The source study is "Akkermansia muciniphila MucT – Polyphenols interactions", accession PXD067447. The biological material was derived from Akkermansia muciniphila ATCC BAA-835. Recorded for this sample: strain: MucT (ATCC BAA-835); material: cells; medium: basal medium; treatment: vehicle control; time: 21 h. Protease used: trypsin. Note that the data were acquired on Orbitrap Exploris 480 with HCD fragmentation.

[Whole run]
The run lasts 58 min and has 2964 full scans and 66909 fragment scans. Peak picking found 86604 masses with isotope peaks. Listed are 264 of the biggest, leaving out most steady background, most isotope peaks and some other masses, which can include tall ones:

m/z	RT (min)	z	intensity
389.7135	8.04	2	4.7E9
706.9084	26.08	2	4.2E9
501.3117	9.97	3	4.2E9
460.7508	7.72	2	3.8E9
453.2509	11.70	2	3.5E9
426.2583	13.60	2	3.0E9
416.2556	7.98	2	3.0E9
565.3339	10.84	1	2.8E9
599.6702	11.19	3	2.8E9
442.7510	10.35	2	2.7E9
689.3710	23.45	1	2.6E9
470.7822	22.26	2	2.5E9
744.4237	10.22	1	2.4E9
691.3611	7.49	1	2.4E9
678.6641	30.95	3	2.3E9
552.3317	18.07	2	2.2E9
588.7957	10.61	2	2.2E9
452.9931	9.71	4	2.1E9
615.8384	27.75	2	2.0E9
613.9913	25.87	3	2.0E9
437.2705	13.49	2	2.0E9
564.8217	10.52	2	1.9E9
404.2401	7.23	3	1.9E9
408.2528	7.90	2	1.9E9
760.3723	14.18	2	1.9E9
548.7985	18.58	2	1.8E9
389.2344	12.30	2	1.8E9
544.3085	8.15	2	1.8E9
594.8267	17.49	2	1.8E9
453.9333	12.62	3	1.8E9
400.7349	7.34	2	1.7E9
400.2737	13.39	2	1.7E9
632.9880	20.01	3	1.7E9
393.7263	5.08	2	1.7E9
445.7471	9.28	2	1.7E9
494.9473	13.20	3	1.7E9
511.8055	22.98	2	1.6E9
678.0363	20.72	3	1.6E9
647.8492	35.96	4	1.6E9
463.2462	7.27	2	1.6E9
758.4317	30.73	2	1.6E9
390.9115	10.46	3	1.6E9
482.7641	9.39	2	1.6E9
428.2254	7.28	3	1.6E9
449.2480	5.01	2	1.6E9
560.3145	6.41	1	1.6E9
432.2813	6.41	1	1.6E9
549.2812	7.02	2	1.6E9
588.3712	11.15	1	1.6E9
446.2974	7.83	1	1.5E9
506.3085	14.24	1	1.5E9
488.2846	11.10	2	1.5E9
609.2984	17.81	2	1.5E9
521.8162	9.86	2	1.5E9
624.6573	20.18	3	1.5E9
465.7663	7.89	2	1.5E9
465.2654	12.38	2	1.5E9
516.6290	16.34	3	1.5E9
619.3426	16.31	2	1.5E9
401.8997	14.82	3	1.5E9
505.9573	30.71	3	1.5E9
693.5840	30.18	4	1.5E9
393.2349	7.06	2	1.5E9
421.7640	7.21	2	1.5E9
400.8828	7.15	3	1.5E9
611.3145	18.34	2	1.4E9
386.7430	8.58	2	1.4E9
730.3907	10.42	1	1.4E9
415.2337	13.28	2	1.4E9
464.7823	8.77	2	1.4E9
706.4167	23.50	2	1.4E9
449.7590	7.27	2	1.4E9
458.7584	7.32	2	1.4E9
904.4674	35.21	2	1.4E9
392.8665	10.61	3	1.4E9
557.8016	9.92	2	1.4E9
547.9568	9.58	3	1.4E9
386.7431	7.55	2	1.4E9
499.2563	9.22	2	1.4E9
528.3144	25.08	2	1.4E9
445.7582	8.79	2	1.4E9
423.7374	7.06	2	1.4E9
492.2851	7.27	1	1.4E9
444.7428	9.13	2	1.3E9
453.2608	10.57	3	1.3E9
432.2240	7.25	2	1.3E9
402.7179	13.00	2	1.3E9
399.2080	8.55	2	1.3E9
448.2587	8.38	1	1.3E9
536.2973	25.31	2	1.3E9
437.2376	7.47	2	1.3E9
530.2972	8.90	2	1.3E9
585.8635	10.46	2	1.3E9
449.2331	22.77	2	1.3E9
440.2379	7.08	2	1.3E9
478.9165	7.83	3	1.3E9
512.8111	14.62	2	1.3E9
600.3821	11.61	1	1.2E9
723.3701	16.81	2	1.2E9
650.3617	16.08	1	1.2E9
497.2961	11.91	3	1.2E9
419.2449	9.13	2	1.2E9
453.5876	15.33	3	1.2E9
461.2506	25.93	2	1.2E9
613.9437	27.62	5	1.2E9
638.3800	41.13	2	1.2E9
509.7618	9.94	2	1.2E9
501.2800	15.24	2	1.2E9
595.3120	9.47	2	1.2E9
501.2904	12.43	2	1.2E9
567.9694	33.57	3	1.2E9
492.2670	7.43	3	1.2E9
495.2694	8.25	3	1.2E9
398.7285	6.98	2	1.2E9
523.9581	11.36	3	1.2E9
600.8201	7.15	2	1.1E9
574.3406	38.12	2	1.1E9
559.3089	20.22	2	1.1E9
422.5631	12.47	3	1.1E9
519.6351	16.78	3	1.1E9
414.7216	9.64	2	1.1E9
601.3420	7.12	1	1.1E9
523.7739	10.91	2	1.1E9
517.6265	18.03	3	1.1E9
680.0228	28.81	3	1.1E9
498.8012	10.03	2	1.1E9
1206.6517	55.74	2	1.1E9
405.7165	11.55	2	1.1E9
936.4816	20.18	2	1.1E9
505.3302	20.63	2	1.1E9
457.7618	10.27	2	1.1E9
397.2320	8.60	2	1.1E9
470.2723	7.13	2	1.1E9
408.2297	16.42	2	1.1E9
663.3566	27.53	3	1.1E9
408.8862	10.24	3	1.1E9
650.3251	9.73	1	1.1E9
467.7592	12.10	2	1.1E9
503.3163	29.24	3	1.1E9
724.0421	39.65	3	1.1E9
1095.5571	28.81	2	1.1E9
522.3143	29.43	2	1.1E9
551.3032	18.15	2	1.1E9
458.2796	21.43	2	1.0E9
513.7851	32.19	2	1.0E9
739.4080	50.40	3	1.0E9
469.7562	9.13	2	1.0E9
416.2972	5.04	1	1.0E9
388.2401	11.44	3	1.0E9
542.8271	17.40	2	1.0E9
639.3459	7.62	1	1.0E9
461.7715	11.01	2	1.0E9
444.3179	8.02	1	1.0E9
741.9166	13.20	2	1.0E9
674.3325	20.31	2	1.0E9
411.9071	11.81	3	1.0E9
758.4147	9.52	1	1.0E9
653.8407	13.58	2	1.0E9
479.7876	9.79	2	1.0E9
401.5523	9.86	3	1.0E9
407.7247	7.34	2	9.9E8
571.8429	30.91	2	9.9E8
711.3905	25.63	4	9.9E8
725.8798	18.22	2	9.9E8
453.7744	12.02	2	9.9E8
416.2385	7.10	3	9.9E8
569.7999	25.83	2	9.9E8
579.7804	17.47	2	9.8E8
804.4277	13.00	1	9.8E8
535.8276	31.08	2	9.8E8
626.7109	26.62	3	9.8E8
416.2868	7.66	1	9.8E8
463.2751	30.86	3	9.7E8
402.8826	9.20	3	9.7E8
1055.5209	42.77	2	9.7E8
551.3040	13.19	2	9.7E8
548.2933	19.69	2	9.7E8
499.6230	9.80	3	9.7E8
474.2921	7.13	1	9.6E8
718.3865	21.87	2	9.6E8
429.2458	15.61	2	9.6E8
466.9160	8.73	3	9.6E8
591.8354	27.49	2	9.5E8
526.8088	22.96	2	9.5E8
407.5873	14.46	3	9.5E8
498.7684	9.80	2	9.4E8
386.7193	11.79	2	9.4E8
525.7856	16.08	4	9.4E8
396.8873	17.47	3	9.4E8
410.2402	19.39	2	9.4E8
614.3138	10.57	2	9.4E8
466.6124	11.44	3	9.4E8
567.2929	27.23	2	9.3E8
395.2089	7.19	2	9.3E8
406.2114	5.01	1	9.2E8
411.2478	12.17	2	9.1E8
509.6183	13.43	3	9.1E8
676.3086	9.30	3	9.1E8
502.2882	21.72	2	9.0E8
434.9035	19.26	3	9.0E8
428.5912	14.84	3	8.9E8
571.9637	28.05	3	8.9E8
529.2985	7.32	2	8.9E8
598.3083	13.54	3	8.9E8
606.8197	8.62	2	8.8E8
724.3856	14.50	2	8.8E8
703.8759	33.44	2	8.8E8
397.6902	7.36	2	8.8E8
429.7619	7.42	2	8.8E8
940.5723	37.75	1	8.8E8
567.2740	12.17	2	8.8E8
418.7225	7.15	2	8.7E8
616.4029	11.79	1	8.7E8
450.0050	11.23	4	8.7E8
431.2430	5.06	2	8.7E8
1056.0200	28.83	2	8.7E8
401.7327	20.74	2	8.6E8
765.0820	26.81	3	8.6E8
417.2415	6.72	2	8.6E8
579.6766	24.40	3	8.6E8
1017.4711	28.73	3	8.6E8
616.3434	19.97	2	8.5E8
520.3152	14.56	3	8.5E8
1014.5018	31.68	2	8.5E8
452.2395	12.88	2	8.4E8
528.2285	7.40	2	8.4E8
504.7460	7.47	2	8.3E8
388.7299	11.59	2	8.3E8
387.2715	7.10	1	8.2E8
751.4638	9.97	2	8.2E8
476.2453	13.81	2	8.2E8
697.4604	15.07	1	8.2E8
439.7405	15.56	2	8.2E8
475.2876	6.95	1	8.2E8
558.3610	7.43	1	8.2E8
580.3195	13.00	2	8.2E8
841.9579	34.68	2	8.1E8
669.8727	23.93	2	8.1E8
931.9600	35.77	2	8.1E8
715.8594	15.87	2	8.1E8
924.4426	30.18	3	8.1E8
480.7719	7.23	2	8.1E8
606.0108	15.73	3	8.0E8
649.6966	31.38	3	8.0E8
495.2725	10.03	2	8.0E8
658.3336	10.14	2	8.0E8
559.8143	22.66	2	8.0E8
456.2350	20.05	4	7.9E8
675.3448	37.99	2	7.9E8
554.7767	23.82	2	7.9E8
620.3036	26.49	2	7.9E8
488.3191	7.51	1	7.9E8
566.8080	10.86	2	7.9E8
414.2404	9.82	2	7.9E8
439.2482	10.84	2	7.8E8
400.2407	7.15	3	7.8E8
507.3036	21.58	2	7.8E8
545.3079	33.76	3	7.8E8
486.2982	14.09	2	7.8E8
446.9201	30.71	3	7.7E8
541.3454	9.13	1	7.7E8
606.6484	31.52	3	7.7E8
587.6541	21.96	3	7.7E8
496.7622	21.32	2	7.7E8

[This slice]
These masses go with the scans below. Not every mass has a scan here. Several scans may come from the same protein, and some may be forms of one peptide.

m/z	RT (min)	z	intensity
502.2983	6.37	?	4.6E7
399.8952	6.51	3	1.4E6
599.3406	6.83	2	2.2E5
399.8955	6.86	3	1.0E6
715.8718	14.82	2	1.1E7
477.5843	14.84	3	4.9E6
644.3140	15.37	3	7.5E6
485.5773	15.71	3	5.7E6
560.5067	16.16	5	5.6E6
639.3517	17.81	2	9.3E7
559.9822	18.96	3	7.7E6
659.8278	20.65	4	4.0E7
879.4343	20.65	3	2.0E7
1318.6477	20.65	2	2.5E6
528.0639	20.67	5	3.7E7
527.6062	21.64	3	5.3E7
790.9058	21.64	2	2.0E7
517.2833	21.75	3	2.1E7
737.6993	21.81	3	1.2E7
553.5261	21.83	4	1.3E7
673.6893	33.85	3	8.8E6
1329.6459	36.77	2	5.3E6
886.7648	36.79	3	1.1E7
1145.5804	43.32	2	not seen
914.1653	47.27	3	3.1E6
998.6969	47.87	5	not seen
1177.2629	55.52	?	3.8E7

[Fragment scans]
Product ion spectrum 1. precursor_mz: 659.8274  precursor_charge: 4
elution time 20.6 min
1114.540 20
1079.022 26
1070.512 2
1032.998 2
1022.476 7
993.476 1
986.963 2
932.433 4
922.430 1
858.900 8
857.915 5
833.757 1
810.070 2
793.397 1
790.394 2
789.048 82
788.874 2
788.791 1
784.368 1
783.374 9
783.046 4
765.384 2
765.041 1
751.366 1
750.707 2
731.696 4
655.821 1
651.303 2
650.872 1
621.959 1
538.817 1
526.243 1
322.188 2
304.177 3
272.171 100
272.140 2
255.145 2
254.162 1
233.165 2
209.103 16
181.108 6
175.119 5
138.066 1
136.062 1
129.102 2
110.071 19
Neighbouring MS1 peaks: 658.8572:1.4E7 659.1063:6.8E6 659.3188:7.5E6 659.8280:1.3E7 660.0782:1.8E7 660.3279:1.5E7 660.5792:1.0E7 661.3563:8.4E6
Rank 1: HALAEEERDLLERQNMEKGDPR
Confidence: 90%
From: Uncharacterized protein (Amuc_1054, B2UQZ5)
Peak assignments:
m/z 175.119: y1
m/z 272.171: y2
m/z 793.397: y13^2
m/z 993.476: y16^2
m/z 810.070: y20^3
m/z 833.757: y21^3
m/z 209.103: b2
m/z 322.188: b3
m/z 651.303: b6
m/z 526.243: b9^2
m/z 1032.998: b17^2
m/z 731.696: b18^3
m/z 750.707: b19^3
m/z 789.048: b20^3
m/z 254.162: y2-18
m/z 255.145: y2-17
m/z 304.177: b3-18
m/z 181.108: a2
m/z 110.071: H immonium

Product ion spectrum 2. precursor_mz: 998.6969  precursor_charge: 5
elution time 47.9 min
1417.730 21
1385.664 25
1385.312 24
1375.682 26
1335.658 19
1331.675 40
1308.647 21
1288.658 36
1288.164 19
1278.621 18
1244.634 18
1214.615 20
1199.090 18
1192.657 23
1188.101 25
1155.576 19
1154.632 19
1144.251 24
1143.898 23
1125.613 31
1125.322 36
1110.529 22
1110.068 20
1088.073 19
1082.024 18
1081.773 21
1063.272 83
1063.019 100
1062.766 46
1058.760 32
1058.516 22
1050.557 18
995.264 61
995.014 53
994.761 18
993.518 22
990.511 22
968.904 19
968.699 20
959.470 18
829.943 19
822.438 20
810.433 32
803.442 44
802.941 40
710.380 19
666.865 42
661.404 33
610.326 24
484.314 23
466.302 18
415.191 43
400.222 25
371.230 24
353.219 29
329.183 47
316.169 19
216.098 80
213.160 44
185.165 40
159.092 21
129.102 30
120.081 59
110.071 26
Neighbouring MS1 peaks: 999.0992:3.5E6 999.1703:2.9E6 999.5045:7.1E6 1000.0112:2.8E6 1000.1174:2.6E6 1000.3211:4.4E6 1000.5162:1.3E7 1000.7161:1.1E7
Rank 1: none found

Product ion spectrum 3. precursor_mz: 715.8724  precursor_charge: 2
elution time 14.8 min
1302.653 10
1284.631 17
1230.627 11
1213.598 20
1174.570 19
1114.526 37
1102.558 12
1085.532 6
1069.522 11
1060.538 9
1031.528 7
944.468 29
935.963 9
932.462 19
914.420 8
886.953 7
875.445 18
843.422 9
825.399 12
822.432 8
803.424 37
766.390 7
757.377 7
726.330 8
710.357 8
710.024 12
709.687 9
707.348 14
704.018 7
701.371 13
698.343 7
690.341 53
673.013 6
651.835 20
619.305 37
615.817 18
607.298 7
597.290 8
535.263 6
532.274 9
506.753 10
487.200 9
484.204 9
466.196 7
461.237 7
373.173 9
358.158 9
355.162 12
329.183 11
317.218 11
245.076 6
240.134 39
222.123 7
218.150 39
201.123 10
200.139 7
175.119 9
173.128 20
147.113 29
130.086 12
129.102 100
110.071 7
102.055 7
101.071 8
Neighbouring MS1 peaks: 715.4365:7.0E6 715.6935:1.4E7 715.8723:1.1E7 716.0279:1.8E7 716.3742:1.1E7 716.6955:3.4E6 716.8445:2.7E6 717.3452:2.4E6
Rank 1: TVQAWREQDVAK
Confidence: 99%
From: Methionine synthase (Amuc_1961, B2UNQ8)
Peak assignments:
m/z 147.113: y1
m/z 218.150: y2
m/z 317.218: y3
m/z 1031.528: y8
m/z 1102.558: y9
m/z 1230.627: y10
m/z 615.817: y10^2
m/z 201.123: b2
m/z 329.183: b3
m/z 1114.526: b9
m/z 1213.598: b10
m/z 607.298: b10^2
m/z 1284.631: b11
m/z 129.102: y1-18
m/z 130.086: y1-17
m/z 200.139: y2-18
m/z 1085.532: y9-17
m/z 173.128: a2
m/z 707.348: parent-17^2
m/z 101.071: Q immonium
m/z 102.055: E immonium
Further peaks fit a co-eluting peptide: EKDELEVKNQELASANEAK, 3+, precursor 715.69. Ions: b3 373.173, y4 461.237, y5 532.274, y6 619.305, y7 690.341, y8 803.424, y9 932.462, y11 1174.570

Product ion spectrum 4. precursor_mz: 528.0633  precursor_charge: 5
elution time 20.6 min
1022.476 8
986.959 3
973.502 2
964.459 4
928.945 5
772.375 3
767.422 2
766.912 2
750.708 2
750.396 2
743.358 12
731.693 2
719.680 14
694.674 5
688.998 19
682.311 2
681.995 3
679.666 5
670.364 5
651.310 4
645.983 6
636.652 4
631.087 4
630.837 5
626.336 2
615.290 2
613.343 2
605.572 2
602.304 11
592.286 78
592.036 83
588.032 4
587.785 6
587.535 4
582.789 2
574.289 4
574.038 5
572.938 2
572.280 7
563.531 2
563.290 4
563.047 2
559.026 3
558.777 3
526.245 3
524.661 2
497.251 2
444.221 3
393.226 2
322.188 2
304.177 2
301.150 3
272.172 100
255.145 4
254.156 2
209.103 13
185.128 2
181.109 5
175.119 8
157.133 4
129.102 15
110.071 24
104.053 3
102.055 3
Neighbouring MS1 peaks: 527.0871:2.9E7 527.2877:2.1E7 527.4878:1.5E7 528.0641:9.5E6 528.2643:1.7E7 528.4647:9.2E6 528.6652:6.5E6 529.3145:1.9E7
The same neutral mass as scan 1, at another charge and at about the same time. Recurring here: that scan's b2, b3, b6, b9^2, b18^3, b19^3, y1 and y2.
Rank 1: HALAEEERDLLERQNMEKGDPR
Confidence: 99%
From: Uncharacterized protein (Amuc_1054, B2UQZ5)
Peak assignments:
m/z 175.119: y1
m/z 272.172: y2
m/z 444.221: y4
m/z 772.375: y19^3
m/z 209.103: b2
m/z 322.188: b3
m/z 393.226: b4
m/z 651.310: b6
m/z 526.245: b9^2
m/z 582.789: b10^2
m/z 602.304: b15^3
m/z 645.983: b16^3
m/z 688.998: b17^3
m/z 731.693: b18^3
m/z 750.708: b19^3
m/z 255.145: y2-17
m/z 304.177: b3-18
m/z 181.109: a2
m/z 524.661: parent-17^5
m/z 301.150: internal KGD
m/z 102.055: E immonium
m/z 104.053: M immonium
m/z 110.071: H immonium

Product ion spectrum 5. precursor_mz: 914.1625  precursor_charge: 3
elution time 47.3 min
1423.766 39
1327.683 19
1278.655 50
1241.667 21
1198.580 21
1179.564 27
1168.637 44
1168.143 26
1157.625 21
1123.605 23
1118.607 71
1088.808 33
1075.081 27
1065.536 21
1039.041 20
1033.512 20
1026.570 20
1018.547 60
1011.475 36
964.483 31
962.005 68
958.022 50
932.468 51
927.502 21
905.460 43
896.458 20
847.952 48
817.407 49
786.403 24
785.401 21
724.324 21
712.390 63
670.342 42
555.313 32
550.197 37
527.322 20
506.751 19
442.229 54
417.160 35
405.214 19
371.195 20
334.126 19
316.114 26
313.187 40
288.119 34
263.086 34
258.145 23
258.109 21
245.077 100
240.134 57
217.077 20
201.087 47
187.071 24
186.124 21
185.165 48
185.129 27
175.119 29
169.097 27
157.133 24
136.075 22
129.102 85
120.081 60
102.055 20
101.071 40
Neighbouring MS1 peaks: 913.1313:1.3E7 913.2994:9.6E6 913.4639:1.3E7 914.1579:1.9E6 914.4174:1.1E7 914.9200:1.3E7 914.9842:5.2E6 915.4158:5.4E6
Rank 1: GSIFVSLIIDGVDPDGKVFQSYVKR picked at isotope +1
Confidence: 99%
From: Uncharacterized protein (Amuc_1054, B2UQZ5)
Peak assignments:
m/z 175.119: y1
m/z 927.502: y7
m/z 1026.570: y8
m/z 1423.766: y12
m/z 712.390: y12^2
m/z 847.952: y15^2
m/z 905.460: y16^2
m/z 962.005: y17^2
m/z 1018.547: y18^2
m/z 1075.081: y19^2
m/z 1118.607: y20^2
m/z 1168.143: y21^2
m/z 1241.667: y22^2
m/z 258.145: b3
m/z 405.214: b4
m/z 896.458: y16-18^2
m/z 240.134: b3-18
m/z 101.071: Q immonium
m/z 120.081: F immonium
m/z 136.075: Y immonium
m/z 1168.637: y21^2 13C

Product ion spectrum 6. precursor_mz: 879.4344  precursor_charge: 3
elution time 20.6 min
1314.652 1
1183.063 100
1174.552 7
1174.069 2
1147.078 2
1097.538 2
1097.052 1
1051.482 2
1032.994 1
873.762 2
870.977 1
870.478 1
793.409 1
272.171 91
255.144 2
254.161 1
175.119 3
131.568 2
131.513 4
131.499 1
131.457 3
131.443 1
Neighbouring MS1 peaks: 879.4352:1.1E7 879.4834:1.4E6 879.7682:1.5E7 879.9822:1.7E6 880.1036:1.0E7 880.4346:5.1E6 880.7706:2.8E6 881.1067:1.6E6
The same neutral mass as scan 1, in a different charge state and at about the same time. Recurring here: scan 1's b17^2, y1, y2 and y13^2.
Rank 1: HALAEEERDLLERQNMEKGDPR
Confidence: 60%
From: Uncharacterized protein (Amuc_1054, B2UQZ5), if the peptide is right
Peak assignments:
m/z 175.119: y1
m/z 272.171: y2
m/z 793.409: y13^2
m/z 1051.482: b9
m/z 1032.994: b17^2
m/z 1183.063: b20^2
m/z 254.161: y2-18
m/z 255.144: y2-17
m/z 1174.552: b20-17^2
m/z 873.762: parent-17^3

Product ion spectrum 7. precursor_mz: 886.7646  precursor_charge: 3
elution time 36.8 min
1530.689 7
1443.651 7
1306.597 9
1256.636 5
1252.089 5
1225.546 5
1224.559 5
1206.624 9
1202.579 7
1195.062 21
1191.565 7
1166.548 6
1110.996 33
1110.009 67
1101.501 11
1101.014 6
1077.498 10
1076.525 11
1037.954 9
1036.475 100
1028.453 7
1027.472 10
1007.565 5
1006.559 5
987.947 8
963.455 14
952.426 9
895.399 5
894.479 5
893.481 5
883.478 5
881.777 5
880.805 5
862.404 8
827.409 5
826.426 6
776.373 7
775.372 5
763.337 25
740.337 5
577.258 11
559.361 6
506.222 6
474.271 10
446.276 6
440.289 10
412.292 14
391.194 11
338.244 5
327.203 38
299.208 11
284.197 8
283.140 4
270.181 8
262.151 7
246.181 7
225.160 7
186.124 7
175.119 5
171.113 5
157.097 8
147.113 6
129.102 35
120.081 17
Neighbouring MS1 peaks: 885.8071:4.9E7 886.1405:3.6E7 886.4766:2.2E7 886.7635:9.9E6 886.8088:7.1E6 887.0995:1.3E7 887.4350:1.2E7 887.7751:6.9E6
Rank 1: GVIGIFPANSTASHDDITVWADESR
Confidence: 99%
From: Methionine synthase (Amuc_1961, B2UNQ8)
Peak assignments:
m/z 175.119: y1
m/z 262.151: y2
m/z 391.194: y3
m/z 506.222: y4
m/z 577.258: y5
m/z 763.337: y6
m/z 862.404: y7
m/z 963.455: y8
m/z 1191.565: y10
m/z 1306.597: y11
m/z 1443.651: y12
m/z 1530.689: y13
m/z 895.399: y16^2
m/z 952.426: y17^2
m/z 987.947: y18^2
m/z 1036.475: y19^2
m/z 1110.009: y20^2
m/z 1166.548: y21^2
m/z 1195.062: y22^2
m/z 157.097: b2
m/z 270.181: b3
m/z 327.203: b4
m/z 440.289: b5
m/z 1027.472: y19-18^2
m/z 1101.501: y20-17^2
m/z 129.102: a2
m/z 299.208: a4
m/z 412.292: a5
m/z 171.113: internal IG
m/z 283.140: internal PAN
m/z 284.197: internal IGI
m/z 120.081: F immonium

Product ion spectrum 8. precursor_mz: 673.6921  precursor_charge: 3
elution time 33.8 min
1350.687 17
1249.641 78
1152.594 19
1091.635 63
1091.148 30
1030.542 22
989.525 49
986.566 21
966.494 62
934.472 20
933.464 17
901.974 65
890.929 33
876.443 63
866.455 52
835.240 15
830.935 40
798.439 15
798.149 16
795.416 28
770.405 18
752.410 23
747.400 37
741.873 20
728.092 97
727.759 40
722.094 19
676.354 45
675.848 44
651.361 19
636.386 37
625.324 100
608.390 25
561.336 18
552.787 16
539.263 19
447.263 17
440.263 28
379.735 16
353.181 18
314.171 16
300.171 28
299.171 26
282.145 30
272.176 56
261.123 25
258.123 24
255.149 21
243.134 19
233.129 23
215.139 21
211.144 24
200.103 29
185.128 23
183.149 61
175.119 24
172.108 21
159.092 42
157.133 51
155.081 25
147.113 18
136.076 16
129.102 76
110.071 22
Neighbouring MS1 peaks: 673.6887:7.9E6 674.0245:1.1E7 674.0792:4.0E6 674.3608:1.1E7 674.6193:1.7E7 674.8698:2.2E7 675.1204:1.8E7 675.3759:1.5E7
Rank 1: QAVAWLTPYIEADSKGAAK
Confidence: 99%
From: Methionine synthase (Amuc_1961, B2UNQ8)
Peak assignments:
m/z 147.113: y1
m/z 561.336: y6
m/z 747.400: y8
m/z 876.443: y9
m/z 989.525: y10
m/z 1152.594: y11
m/z 1249.641: y12
m/z 625.324: y12^2
m/z 1350.687: y13
m/z 675.848: y13^2
m/z 200.103: b2
m/z 299.171: b3
m/z 1030.542: b9
m/z 129.102: y1-18
m/z 901.974: y17-17^2
m/z 282.145: b3-17
m/z 353.181: b4-17
m/z 539.263: b5-17
m/z 651.361: b6-18
m/z 752.410: b7-18
m/z 172.108: a2
m/z 314.171: internal IEA
m/z 136.076: Y immonium
m/z 159.092: W immonium
m/z 676.354: y13^2 13C

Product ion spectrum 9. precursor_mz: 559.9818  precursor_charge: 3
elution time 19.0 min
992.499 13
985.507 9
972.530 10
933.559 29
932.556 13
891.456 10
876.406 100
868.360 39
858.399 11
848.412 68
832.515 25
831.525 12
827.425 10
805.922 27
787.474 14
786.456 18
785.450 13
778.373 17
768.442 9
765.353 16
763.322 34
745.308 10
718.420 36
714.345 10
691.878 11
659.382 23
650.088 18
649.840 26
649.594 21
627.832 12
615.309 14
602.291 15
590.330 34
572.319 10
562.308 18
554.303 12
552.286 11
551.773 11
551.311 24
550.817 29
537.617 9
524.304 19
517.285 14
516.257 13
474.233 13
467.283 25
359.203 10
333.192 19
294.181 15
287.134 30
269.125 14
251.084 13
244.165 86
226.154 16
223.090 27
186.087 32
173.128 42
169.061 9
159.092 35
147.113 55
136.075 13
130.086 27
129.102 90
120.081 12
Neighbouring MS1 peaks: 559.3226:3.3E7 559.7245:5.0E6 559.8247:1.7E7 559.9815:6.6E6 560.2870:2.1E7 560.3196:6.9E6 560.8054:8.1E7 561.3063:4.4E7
Rank 1: TERLDYLKDQLRK
Confidence: 90%
From: Methionine synthase (Amuc_1961, B2UNQ8)
Peak assignments:
m/z 147.113: y1
m/z 659.382: y5
m/z 787.474: y6
m/z 615.309: b5
m/z 778.373: b6
m/z 891.456: b7
m/z 129.102: y1-18
m/z 130.086: y1-17
m/z 359.203: a3
m/z 554.303: parent-17^3
m/z 136.075: Y immonium
Further peaks fit a co-eluting peptide: CFCYQDSPR, 2+, precursor 559.72. Ions: b2 251.084, y4 474.233, y5 602.291, y6 765.353, y7 868.360

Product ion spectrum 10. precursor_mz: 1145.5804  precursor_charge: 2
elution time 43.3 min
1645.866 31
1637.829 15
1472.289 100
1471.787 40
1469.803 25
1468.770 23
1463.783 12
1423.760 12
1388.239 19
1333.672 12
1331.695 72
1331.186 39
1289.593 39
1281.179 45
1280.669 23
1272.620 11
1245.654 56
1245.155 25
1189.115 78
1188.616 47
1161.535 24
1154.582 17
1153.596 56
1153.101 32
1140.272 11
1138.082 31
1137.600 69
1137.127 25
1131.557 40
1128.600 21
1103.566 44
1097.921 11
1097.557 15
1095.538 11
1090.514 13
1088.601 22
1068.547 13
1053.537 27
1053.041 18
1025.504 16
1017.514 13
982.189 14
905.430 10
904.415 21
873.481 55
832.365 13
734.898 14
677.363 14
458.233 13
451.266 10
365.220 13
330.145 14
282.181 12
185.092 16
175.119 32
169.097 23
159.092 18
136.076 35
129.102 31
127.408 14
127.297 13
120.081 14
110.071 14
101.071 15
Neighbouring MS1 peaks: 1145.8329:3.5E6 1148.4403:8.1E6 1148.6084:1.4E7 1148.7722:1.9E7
Rank 1: unknown

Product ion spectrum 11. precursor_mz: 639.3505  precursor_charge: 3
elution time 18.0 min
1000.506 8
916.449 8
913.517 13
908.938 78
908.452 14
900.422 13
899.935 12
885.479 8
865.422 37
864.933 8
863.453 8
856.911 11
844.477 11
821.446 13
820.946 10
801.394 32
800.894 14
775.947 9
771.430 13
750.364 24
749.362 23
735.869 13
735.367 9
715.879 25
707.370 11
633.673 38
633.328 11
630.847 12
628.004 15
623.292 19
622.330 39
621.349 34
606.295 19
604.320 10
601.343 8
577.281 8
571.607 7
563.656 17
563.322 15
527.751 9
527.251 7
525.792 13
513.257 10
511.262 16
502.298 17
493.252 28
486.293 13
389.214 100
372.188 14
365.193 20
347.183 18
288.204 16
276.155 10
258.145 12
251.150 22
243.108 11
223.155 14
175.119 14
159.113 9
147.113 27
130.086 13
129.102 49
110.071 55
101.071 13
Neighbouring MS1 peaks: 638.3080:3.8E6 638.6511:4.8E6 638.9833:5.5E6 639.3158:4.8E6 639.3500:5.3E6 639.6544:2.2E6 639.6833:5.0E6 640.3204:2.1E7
Rank 1: NNHENKPVRDLLPLEK
Confidence: 90%
From: Methionine synthase (Amuc_1961, B2UNQ8)
Peak assignments:
m/z 147.113: y1
m/z 276.155: y2
m/z 486.293: y4
m/z 775.947: y13^2
m/z 844.477: y14^2
m/z 563.322: y14^3
m/z 715.879: b12^2
m/z 820.946: b14^2
m/z 129.102: y1-18
m/z 130.086: y1-17
m/z 258.145: y2-18
m/z 707.370: b12-17^2
m/z 633.673: parent-17^3
m/z 110.071: H immonium
m/z 563.656: y14^3 13C
m/z 821.446: b14^2 13C

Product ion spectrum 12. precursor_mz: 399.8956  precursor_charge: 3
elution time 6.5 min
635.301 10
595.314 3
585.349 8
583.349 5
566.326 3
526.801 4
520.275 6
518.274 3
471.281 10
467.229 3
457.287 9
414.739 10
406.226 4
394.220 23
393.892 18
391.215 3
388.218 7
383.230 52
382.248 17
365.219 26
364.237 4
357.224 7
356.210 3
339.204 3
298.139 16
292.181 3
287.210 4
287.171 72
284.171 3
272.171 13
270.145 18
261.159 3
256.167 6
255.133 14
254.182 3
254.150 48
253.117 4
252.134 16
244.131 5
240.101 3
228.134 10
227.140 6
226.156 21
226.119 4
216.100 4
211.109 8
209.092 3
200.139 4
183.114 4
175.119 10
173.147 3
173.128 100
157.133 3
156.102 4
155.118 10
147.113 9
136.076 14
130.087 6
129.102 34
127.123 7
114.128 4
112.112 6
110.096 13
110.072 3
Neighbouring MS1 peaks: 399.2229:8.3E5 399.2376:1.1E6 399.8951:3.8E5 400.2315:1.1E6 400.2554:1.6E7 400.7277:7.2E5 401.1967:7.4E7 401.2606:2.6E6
Rank 1: QQLDKQGKPR
Confidence: 99%
From: Methionine synthase (Amuc_1961, B2UNQ8)
Peak assignments:
m/z 175.119: y1
m/z 272.171: y2
m/z 457.287: y4
m/z 585.349: y5
m/z 357.224: y6^2
m/z 414.739: y7^2
m/z 471.281: y8^2
m/z 406.226: y7-17^2
m/z 526.801: y9-17^2
m/z 240.101: b2-17
m/z 467.229: b4-18
m/z 595.314: b5-18
m/z 393.892: parent-18^3
m/z 394.220: parent-17^3

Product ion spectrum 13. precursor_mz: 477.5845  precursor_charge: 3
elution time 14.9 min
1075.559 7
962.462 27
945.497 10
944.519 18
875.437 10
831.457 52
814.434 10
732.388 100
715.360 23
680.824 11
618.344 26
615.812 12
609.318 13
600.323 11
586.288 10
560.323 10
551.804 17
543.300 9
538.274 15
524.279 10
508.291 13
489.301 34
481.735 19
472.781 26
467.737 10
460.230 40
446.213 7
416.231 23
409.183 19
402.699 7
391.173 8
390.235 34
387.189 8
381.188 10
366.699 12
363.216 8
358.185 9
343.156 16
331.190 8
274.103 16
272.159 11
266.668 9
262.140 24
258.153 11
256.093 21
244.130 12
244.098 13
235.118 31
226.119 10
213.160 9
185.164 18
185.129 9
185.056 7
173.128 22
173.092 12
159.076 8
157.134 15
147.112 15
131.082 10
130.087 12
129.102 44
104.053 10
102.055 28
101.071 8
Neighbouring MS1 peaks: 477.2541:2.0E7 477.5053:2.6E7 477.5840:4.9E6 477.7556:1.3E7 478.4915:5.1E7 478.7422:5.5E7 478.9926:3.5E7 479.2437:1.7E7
Rank 1: TVQAWREQDVAK
Confidence: 90%
From: Methionine synthase (Amuc_1961, B2UNQ8)
Peak assignments:
m/z 147.112: y1
m/z 615.812: y10^2
m/z 586.288: b5
m/z 129.102: y1-18
m/z 130.087: y1-17
m/z 173.128: a2
m/z 101.071: Q immonium
m/z 102.055: E immonium
Further peaks fit a co-eluting peptide: KKMTAEDSALVNEVKDK, 4+, precursor 477.25. Ions: y2 262.140, y3 390.235, y4 489.301, b5 560.323, y5 618.344, y6 732.388, y7 831.457, b9 962.462

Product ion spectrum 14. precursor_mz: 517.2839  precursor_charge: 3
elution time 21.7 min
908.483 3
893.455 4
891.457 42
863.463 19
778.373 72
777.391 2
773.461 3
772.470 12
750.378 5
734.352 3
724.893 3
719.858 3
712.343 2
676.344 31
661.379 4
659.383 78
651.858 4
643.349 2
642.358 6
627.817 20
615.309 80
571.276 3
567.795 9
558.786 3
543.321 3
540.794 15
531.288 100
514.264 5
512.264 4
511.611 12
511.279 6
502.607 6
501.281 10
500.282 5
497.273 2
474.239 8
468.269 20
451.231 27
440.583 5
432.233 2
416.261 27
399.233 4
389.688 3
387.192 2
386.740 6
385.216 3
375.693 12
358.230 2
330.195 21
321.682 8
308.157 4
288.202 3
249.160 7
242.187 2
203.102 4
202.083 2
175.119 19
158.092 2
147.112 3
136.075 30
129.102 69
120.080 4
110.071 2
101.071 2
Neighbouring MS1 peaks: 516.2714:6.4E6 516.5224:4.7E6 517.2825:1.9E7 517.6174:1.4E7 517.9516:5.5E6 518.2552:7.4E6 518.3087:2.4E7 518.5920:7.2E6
Relative to scan 9, the neutral mass is about 128.09 Da lighter. Shared peaks include scan 9's b5, b6 and b7. Shifted by that mass: that scan's y5 to 531.288 (y4 here), y6 to 659.383 (y5 here).
Rank 1: TERLDYLKDQLR
Confidence: 99%
From: Methionine synthase (Amuc_1961, B2UNQ8)
Peak assignments:
m/z 175.119: y1
m/z 288.202: y2
m/z 416.261: y3
m/z 531.288: y4
m/z 659.383: y5
m/z 330.195: y5^2
m/z 772.470: y6
m/z 386.740: y6^2
m/z 468.269: y7^2
m/z 440.583: y10^3
m/z 724.893: y11^2
m/z 500.282: b4
m/z 615.309: b5
m/z 308.157: b5^2
m/z 778.373: b6
m/z 389.688: b6^2
m/z 891.457: b7
m/z 567.795: b9^2
m/z 158.092: y1-17
m/z 399.233: y3-17
m/z 514.264: y4-17
m/z 642.358: y5-17
m/z 321.682: y5-17^2
m/z 651.858: y10-17^2
m/z 558.786: b9-18^2
m/z 203.102: a2
m/z 750.378: a6
m/z 863.463: a7
m/z 511.279: parent-18^3
m/z 511.611: parent-17^3
m/z 242.187: internal LK
m/z 385.216: internal RLD
m/z 101.071: Q immonium
m/z 136.075: Y immonium

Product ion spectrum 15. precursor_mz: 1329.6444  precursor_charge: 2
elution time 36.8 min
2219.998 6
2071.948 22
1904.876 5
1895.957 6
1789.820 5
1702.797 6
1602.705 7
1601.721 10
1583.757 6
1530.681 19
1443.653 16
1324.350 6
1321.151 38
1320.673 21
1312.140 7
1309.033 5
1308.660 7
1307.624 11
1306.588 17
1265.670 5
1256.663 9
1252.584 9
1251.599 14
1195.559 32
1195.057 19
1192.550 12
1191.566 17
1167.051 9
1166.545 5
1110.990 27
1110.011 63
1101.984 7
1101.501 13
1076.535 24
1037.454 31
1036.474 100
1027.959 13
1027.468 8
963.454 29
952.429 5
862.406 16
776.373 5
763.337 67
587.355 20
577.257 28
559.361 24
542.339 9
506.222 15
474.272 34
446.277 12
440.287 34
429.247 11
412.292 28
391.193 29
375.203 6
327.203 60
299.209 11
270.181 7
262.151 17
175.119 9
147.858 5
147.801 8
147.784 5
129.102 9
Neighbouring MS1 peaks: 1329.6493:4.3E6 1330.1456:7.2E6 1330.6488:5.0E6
Same neutral mass as scan 7, in a different charge state and at about the same time. Recurring here: that scan's y11, y12, y13, y17^2, y19^2, y20^2, y21^2 and y22^2.
Rank 1: GVIGIFPANSTASHDDITVWADESR
Confidence: 99%
From: Methionine synthase (Amuc_1961, B2UNQ8)
Peak assignments:
m/z 175.119: y1
m/z 262.151: y2
m/z 391.193: y3
m/z 506.222: y4
m/z 577.257: y5
m/z 763.337: y6
m/z 862.406: y7
m/z 963.454: y8
m/z 1076.535: y9
m/z 1191.566: y10
m/z 1306.588: y11
m/z 1443.653: y12
m/z 1530.681: y13
m/z 1601.721: y14
m/z 952.429: y17^2
m/z 2071.948: y19
m/z 1036.474: y19^2
m/z 1110.011: y20^2
m/z 1166.545: y21^2
m/z 1195.057: y22^2
m/z 1251.599: y23^2
m/z 270.181: b3
m/z 327.203: b4
m/z 440.287: b5
m/z 587.355: b6
m/z 1895.957: b19
m/z 1027.468: y19-18^2
m/z 1027.959: y19-17^2
m/z 1101.501: y20-17^2
m/z 129.102: a2
m/z 299.209: a4
m/z 412.292: a5
m/z 559.361: a6
m/z 429.247: internal IFPA
m/z 1167.051: y21^2 13C
m/z 1195.559: y22^2 13C

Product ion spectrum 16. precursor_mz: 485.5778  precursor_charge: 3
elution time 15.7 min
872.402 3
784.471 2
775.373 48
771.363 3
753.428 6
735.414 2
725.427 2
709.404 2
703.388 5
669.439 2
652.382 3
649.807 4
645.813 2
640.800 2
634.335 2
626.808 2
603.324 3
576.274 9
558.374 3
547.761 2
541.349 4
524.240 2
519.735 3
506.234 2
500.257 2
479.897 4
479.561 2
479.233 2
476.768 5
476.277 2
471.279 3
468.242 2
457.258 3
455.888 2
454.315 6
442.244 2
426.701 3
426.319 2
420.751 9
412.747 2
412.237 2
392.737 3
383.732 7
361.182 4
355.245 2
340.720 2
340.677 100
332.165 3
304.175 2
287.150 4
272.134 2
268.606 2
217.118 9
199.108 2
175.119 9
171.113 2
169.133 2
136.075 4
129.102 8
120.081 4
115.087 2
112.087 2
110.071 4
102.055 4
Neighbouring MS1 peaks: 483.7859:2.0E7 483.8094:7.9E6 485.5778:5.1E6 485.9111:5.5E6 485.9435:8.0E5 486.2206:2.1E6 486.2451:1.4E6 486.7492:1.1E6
Rank 1: FRLGEGDYRGER
Confidence: 99%
From: Methionine synthase (Amuc_1961, B2UNQ8)
Peak assignments:
m/z 175.119: y1
m/z 361.182: y3
m/z 340.677: y5^2
m/z 426.701: y7^2
m/z 519.735: y9^2
m/z 304.175: b2
m/z 603.324: b5
m/z 775.373: b7
m/z 640.800: b11^2
m/z 500.257: y4-17
m/z 332.165: y5-17^2
m/z 645.813: y11-17^2
m/z 287.150: b2-17
m/z 457.258: b4-17
m/z 479.897: parent-17^3
m/z 171.113: internal LG
m/z 506.234: internal YRGE
m/z 102.055: E immonium
m/z 112.087: R-17 immonium
m/z 120.081: F immonium
m/z 136.075: Y immonium

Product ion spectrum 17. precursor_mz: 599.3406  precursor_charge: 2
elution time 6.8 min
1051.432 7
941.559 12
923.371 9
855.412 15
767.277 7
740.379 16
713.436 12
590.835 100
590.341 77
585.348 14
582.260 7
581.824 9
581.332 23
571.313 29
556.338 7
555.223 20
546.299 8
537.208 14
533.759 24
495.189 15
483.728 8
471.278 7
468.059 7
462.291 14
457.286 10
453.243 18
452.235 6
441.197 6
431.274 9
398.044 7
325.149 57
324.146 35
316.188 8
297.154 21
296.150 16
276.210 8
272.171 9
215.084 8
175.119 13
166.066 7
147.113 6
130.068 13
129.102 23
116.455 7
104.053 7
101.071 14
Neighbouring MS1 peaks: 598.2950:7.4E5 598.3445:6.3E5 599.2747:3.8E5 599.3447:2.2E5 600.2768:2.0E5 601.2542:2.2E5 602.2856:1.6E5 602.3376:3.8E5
The same neutral mass as scan 12, at another charge and at about the same time. Recurring here: scan 12's y1, y2, y4, y5 and y8^2.
Rank 1: QQLDKQGKPR
Confidence: 99%
From: Methionine synthase (Amuc_1961, B2UNQ8)
Peak assignments:
m/z 175.119: y1
m/z 272.171: y2
m/z 457.286: y4
m/z 585.348: y5
m/z 713.436: y6
m/z 941.559: y8
m/z 471.278: y8^2
m/z 101.071: a1
m/z 590.341: parent-18^2
m/z 590.835: parent-17^2

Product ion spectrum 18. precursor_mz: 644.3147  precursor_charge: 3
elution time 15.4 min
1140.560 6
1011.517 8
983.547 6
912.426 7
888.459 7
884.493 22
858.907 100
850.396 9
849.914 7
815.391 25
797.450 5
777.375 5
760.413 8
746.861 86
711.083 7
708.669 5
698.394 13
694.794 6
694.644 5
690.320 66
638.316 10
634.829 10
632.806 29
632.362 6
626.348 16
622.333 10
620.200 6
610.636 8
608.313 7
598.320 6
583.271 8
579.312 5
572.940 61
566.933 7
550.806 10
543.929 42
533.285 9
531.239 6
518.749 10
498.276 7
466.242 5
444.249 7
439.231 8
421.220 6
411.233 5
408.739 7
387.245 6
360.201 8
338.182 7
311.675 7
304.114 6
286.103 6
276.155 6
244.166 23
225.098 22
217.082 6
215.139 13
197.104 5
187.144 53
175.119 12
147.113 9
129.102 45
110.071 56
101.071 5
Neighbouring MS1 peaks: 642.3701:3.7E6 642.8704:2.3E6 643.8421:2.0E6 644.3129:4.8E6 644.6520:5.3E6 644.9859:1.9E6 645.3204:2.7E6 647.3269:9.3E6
Rank 1: TISHLDVENQGDRYGAR
Confidence: 99%
From: PA14 domain protein (Amuc_1960, B2UNQ7)
Peak assignments:
m/z 175.119: y1
m/z 466.242: y4
m/z 311.675: y5^2
m/z 518.749: y9^2
m/z 583.271: y10^2
m/z 632.806: y11^2
m/z 690.320: y12^2
m/z 746.861: y13^2
m/z 815.391: y14^2
m/z 543.929: y14^3
m/z 858.907: y15^2
m/z 572.940: y15^3
m/z 610.636: y16^3
m/z 215.139: b2
m/z 439.231: b4
m/z 850.396: y15-17^2
m/z 421.220: b4-18
m/z 187.144: a2
m/z 411.233: a4
m/z 638.316: parent-18^3
m/z 197.104: internal SH-28
m/z 225.098: internal SH
m/z 338.182: internal ISH
m/z 101.071: Q immonium
m/z 110.071: H immonium

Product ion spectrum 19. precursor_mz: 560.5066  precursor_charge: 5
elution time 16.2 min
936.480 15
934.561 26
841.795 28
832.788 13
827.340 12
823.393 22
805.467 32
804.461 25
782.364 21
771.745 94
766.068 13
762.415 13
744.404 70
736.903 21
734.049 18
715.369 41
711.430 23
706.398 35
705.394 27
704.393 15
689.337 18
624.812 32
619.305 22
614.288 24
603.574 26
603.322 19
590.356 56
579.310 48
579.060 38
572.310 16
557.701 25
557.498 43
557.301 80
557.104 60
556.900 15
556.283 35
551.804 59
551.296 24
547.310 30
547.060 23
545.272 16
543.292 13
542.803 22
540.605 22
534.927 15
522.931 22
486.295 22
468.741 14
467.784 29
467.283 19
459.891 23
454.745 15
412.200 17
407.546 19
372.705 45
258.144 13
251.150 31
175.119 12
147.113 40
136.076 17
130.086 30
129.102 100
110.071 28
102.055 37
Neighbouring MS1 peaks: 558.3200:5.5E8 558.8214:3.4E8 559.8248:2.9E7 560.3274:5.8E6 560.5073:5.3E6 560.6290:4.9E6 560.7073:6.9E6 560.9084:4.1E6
Rank 1: ARQEELRNNHENKPVRDLLPLEK
Confidence: 90%
From: Methionine synthase (Amuc_1961, B2UNQ8)
Peak assignments:
m/z 147.113: y1
m/z 486.295: y4
m/z 590.356: y10^2
m/z 711.430: y12^2
m/z 614.288: b5
m/z 556.283: b9^2
m/z 624.812: b10^2
m/z 689.337: b11^2
m/z 459.891: b11^3
m/z 540.605: b13^3
m/z 734.049: b18^3
m/z 771.745: b19^3
m/z 841.795: b21^3
m/z 129.102: y1-18
m/z 130.086: y1-17
m/z 258.144: y2-18
m/z 556.900: parent-18^5
m/z 557.104: parent-17^5
m/z 102.055: E immonium
m/z 110.071: H immonium
m/z 557.301: parent-17^5 13C
m/z 557.498: parent-17^5 13C2
m/z 557.701: parent-17^5 13C3

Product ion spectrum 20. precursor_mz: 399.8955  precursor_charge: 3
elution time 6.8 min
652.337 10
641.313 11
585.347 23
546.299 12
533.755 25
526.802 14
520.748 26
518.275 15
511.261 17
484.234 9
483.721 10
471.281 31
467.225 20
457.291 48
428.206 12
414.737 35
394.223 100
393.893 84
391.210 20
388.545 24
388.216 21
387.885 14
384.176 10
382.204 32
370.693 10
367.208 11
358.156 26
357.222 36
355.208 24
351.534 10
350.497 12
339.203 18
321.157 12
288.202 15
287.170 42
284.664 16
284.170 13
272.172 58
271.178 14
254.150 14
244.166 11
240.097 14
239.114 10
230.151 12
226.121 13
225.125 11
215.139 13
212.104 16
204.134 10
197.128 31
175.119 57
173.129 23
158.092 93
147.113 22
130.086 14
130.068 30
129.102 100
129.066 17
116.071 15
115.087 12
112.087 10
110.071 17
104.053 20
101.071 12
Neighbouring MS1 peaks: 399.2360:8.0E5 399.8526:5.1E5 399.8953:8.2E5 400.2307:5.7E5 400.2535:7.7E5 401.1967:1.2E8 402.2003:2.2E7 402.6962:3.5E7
The same precursor as scan 12 and at about the same time. The peaks in common include that scan's y1, y2, y4, y5, y6^2, y7^2 and y8^2.
Rank 1: QQLDKQGKPR
Confidence: 99%
From: Methionine synthase (Amuc_1961, B2UNQ8)
Peak assignments:
m/z 175.119: y1
m/z 272.172: y2
m/z 457.291: y4
m/z 585.347: y5
m/z 357.222: y6^2
m/z 414.737: y7^2
m/z 471.281: y8^2
m/z 158.092: y1-17
m/z 284.664: y5-17^2
m/z 526.802: y9-17^2
m/z 239.114: b2-18
m/z 240.097: b2-17
m/z 467.225: b4-18
m/z 101.071: a1
m/z 393.893: parent-18^3
m/z 394.223: parent-17^3
m/z 112.087: R-17 immonium

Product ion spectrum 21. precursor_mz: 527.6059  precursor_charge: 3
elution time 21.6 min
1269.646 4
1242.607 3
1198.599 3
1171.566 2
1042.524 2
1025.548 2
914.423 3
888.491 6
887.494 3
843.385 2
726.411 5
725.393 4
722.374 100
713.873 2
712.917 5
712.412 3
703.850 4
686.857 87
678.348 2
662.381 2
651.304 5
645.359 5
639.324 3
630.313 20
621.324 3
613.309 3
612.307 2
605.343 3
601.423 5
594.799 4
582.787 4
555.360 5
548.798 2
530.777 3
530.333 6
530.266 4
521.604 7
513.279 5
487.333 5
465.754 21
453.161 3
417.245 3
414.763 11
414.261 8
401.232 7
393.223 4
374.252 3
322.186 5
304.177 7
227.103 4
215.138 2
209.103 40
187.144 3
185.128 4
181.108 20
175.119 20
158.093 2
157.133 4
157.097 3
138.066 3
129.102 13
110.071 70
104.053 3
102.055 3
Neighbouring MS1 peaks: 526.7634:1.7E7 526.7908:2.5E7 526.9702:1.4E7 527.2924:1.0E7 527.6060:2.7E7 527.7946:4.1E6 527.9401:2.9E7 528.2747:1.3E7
Relative to scan 4, this peptide measures about 1055.48 Da lighter. The peaks in common include scan 4's b2, b3, b4, b6, b10^2 and y1.
Rank 1: HALAEEERDLLER
Confidence: 99%
From: Uncharacterized protein (Amuc_1054, B2UQZ5)
Peak assignments:
m/z 175.119: y1
m/z 417.245: y3
m/z 530.333: y4
m/z 645.359: y5
m/z 401.232: y6^2
m/z 465.754: y7^2
m/z 530.266: y8^2
m/z 594.799: y9^2
m/z 630.313: y10^2
m/z 686.857: y11^2
m/z 722.374: y12^2
m/z 209.103: b2
m/z 322.186: b3
m/z 393.223: b4
m/z 651.304: b6
m/z 582.787: b10^2
m/z 639.324: b11^2
m/z 703.850: b12^2
m/z 158.093: y1-17
m/z 1042.524: y8-17
m/z 1171.566: y9-17
m/z 1242.607: y10-17
m/z 678.348: y11-17^2
m/z 713.873: y12-17^2
m/z 304.177: b3-18
m/z 181.108: a2
m/z 521.604: parent-18^3
m/z 157.133: internal AL-28
m/z 185.128: internal AL
m/z 102.055: E immonium
m/z 110.071: H immonium

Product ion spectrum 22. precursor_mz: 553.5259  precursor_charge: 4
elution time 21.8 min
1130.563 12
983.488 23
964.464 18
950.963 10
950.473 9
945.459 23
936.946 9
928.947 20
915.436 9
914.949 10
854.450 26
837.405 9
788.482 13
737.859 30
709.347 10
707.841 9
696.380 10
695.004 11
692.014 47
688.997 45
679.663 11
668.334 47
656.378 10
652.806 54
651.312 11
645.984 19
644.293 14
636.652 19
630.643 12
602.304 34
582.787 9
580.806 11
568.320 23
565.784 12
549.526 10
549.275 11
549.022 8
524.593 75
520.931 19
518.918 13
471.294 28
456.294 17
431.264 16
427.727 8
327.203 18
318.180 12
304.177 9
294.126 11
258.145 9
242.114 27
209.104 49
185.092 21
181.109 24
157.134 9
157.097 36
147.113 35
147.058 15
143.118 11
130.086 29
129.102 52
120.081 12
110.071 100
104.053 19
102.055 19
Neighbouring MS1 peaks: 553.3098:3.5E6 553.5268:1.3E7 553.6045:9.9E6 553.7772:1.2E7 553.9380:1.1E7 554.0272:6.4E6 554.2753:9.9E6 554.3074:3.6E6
Against scan 4, this peptide measures about 425.21 Da lighter. Recurring here: scan 4's b2, b6, b10^2, b15^3, b16^3 and b17^3. Shifted by that mass, divided by the ion's charge: that scan's y19^3 to 630.643 (y15^3 here).
Rank 1: HALAEEERDLLERQNMEK
Confidence: 99%
From: Uncharacterized protein (Amuc_1054, B2UQZ5)
Peak assignments:
m/z 147.113: y1
m/z 580.806: y9^2
m/z 520.931: y12^3
m/z 945.459: y15^2
m/z 630.643: y15^3
m/z 668.334: y16^3
m/z 692.014: y17^3
m/z 209.104: b2
m/z 651.312: b6
m/z 582.787: b10^2
m/z 602.304: b15^3
m/z 645.984: b16^3
m/z 688.997: b17^3
m/z 129.102: y1-18
m/z 130.086: y1-17
m/z 258.145: y2-18
m/z 936.946: y15-17^2
m/z 304.177: b3-18
m/z 181.109: a2
m/z 549.022: parent-18^4
m/z 549.275: parent-17^4
m/z 102.055: E immonium
m/z 104.053: M immonium
m/z 110.071: H immonium
m/z 549.526: parent-17^4 13C

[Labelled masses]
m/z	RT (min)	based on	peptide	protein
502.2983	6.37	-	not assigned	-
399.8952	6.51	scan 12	QQLDKQGKPR	Methionine synthase (B2UNQ8)
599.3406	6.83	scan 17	QQLDKQGKPR	Methionine synthase (B2UNQ8)
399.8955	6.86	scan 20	QQLDKQGKPR	Methionine synthase (B2UNQ8)
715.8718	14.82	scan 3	TVQAWREQDVAK	Methionine synthase (B2UNQ8)
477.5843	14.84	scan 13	TVQAWREQDVAK	Methionine synthase (B2UNQ8)
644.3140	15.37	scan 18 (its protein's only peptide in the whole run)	TISHLDVENQGDRYGAR	PA14 domain protein (B2UNQ7) (rests on one peptide)
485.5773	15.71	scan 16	FRLGEGDYRGER	Methionine synthase (B2UNQ8)
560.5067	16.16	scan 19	ARQEELRNNHENKPVRDLLPLEK	Methionine synthase (B2UNQ8)
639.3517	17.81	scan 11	NNHENKPVRDLLPLEK	Methionine synthase (B2UNQ8)
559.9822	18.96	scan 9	TERLDYLKDQLRK	Methionine synthase (B2UNQ8)
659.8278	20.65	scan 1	HALAEEERDLLERQNMEKGDPR	Uncharacterized protein (B2UQZ5)
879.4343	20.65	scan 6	HALAEEERDLLERQNMEKGDPR (uncertain)	Uncharacterized protein (B2UQZ5), if the peptide is right
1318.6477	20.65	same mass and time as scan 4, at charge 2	HALAEEERDLLERQNMEKGDPR	Uncharacterized protein (B2UQZ5)
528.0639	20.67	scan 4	HALAEEERDLLERQNMEKGDPR	Uncharacterized protein (B2UQZ5)
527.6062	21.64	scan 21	HALAEEERDLLER	Uncharacterized protein (B2UQZ5)
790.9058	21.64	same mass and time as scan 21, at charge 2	HALAEEERDLLER	Uncharacterized protein (B2UQZ5)
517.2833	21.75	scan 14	TERLDYLKDQLR	Methionine synthase (B2UNQ8)
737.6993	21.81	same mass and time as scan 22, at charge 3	HALAEEERDLLERQNMEK	Uncharacterized protein (B2UQZ5)
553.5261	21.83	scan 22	HALAEEERDLLERQNMEK	Uncharacterized protein (B2UQZ5)
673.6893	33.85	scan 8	QAVAWLTPYIEADSKGAAK	Methionine synthase (B2UNQ8)
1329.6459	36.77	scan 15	GVIGIFPANSTASHDDITVWADESR	Methionine synthase (B2UNQ8)
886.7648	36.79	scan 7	GVIGIFPANSTASHDDITVWADESR	Methionine synthase (B2UNQ8)
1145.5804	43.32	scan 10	not assigned	-
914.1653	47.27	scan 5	GSIFVSLIIDGVDPDGKVFQSYVKR picked at isotope +1	Uncharacterized protein (B2UQZ5)
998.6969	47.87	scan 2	not assigned	-
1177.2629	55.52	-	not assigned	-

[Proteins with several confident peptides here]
- Scans 1, 4, 5, 21 and 22: 4 peptides of Uncharacterized protein (Amuc_1054, B2UQZ5). These scans cover residues 98-119 and 167-191 of its 249 residues. Scan 6 may belong here too.
- Scans 3, 7, 8, 9, 11, 12, 13, 14, 15, 16, 17, 19 and 20: 9 peptides of Methionine synthase (Amuc_1961, B2UNQ8). These scans cover residues 7-19, 35-46, 685-696, 762-780, 919-941, 1053-1077 and 1089-1098 of its 1253 residues.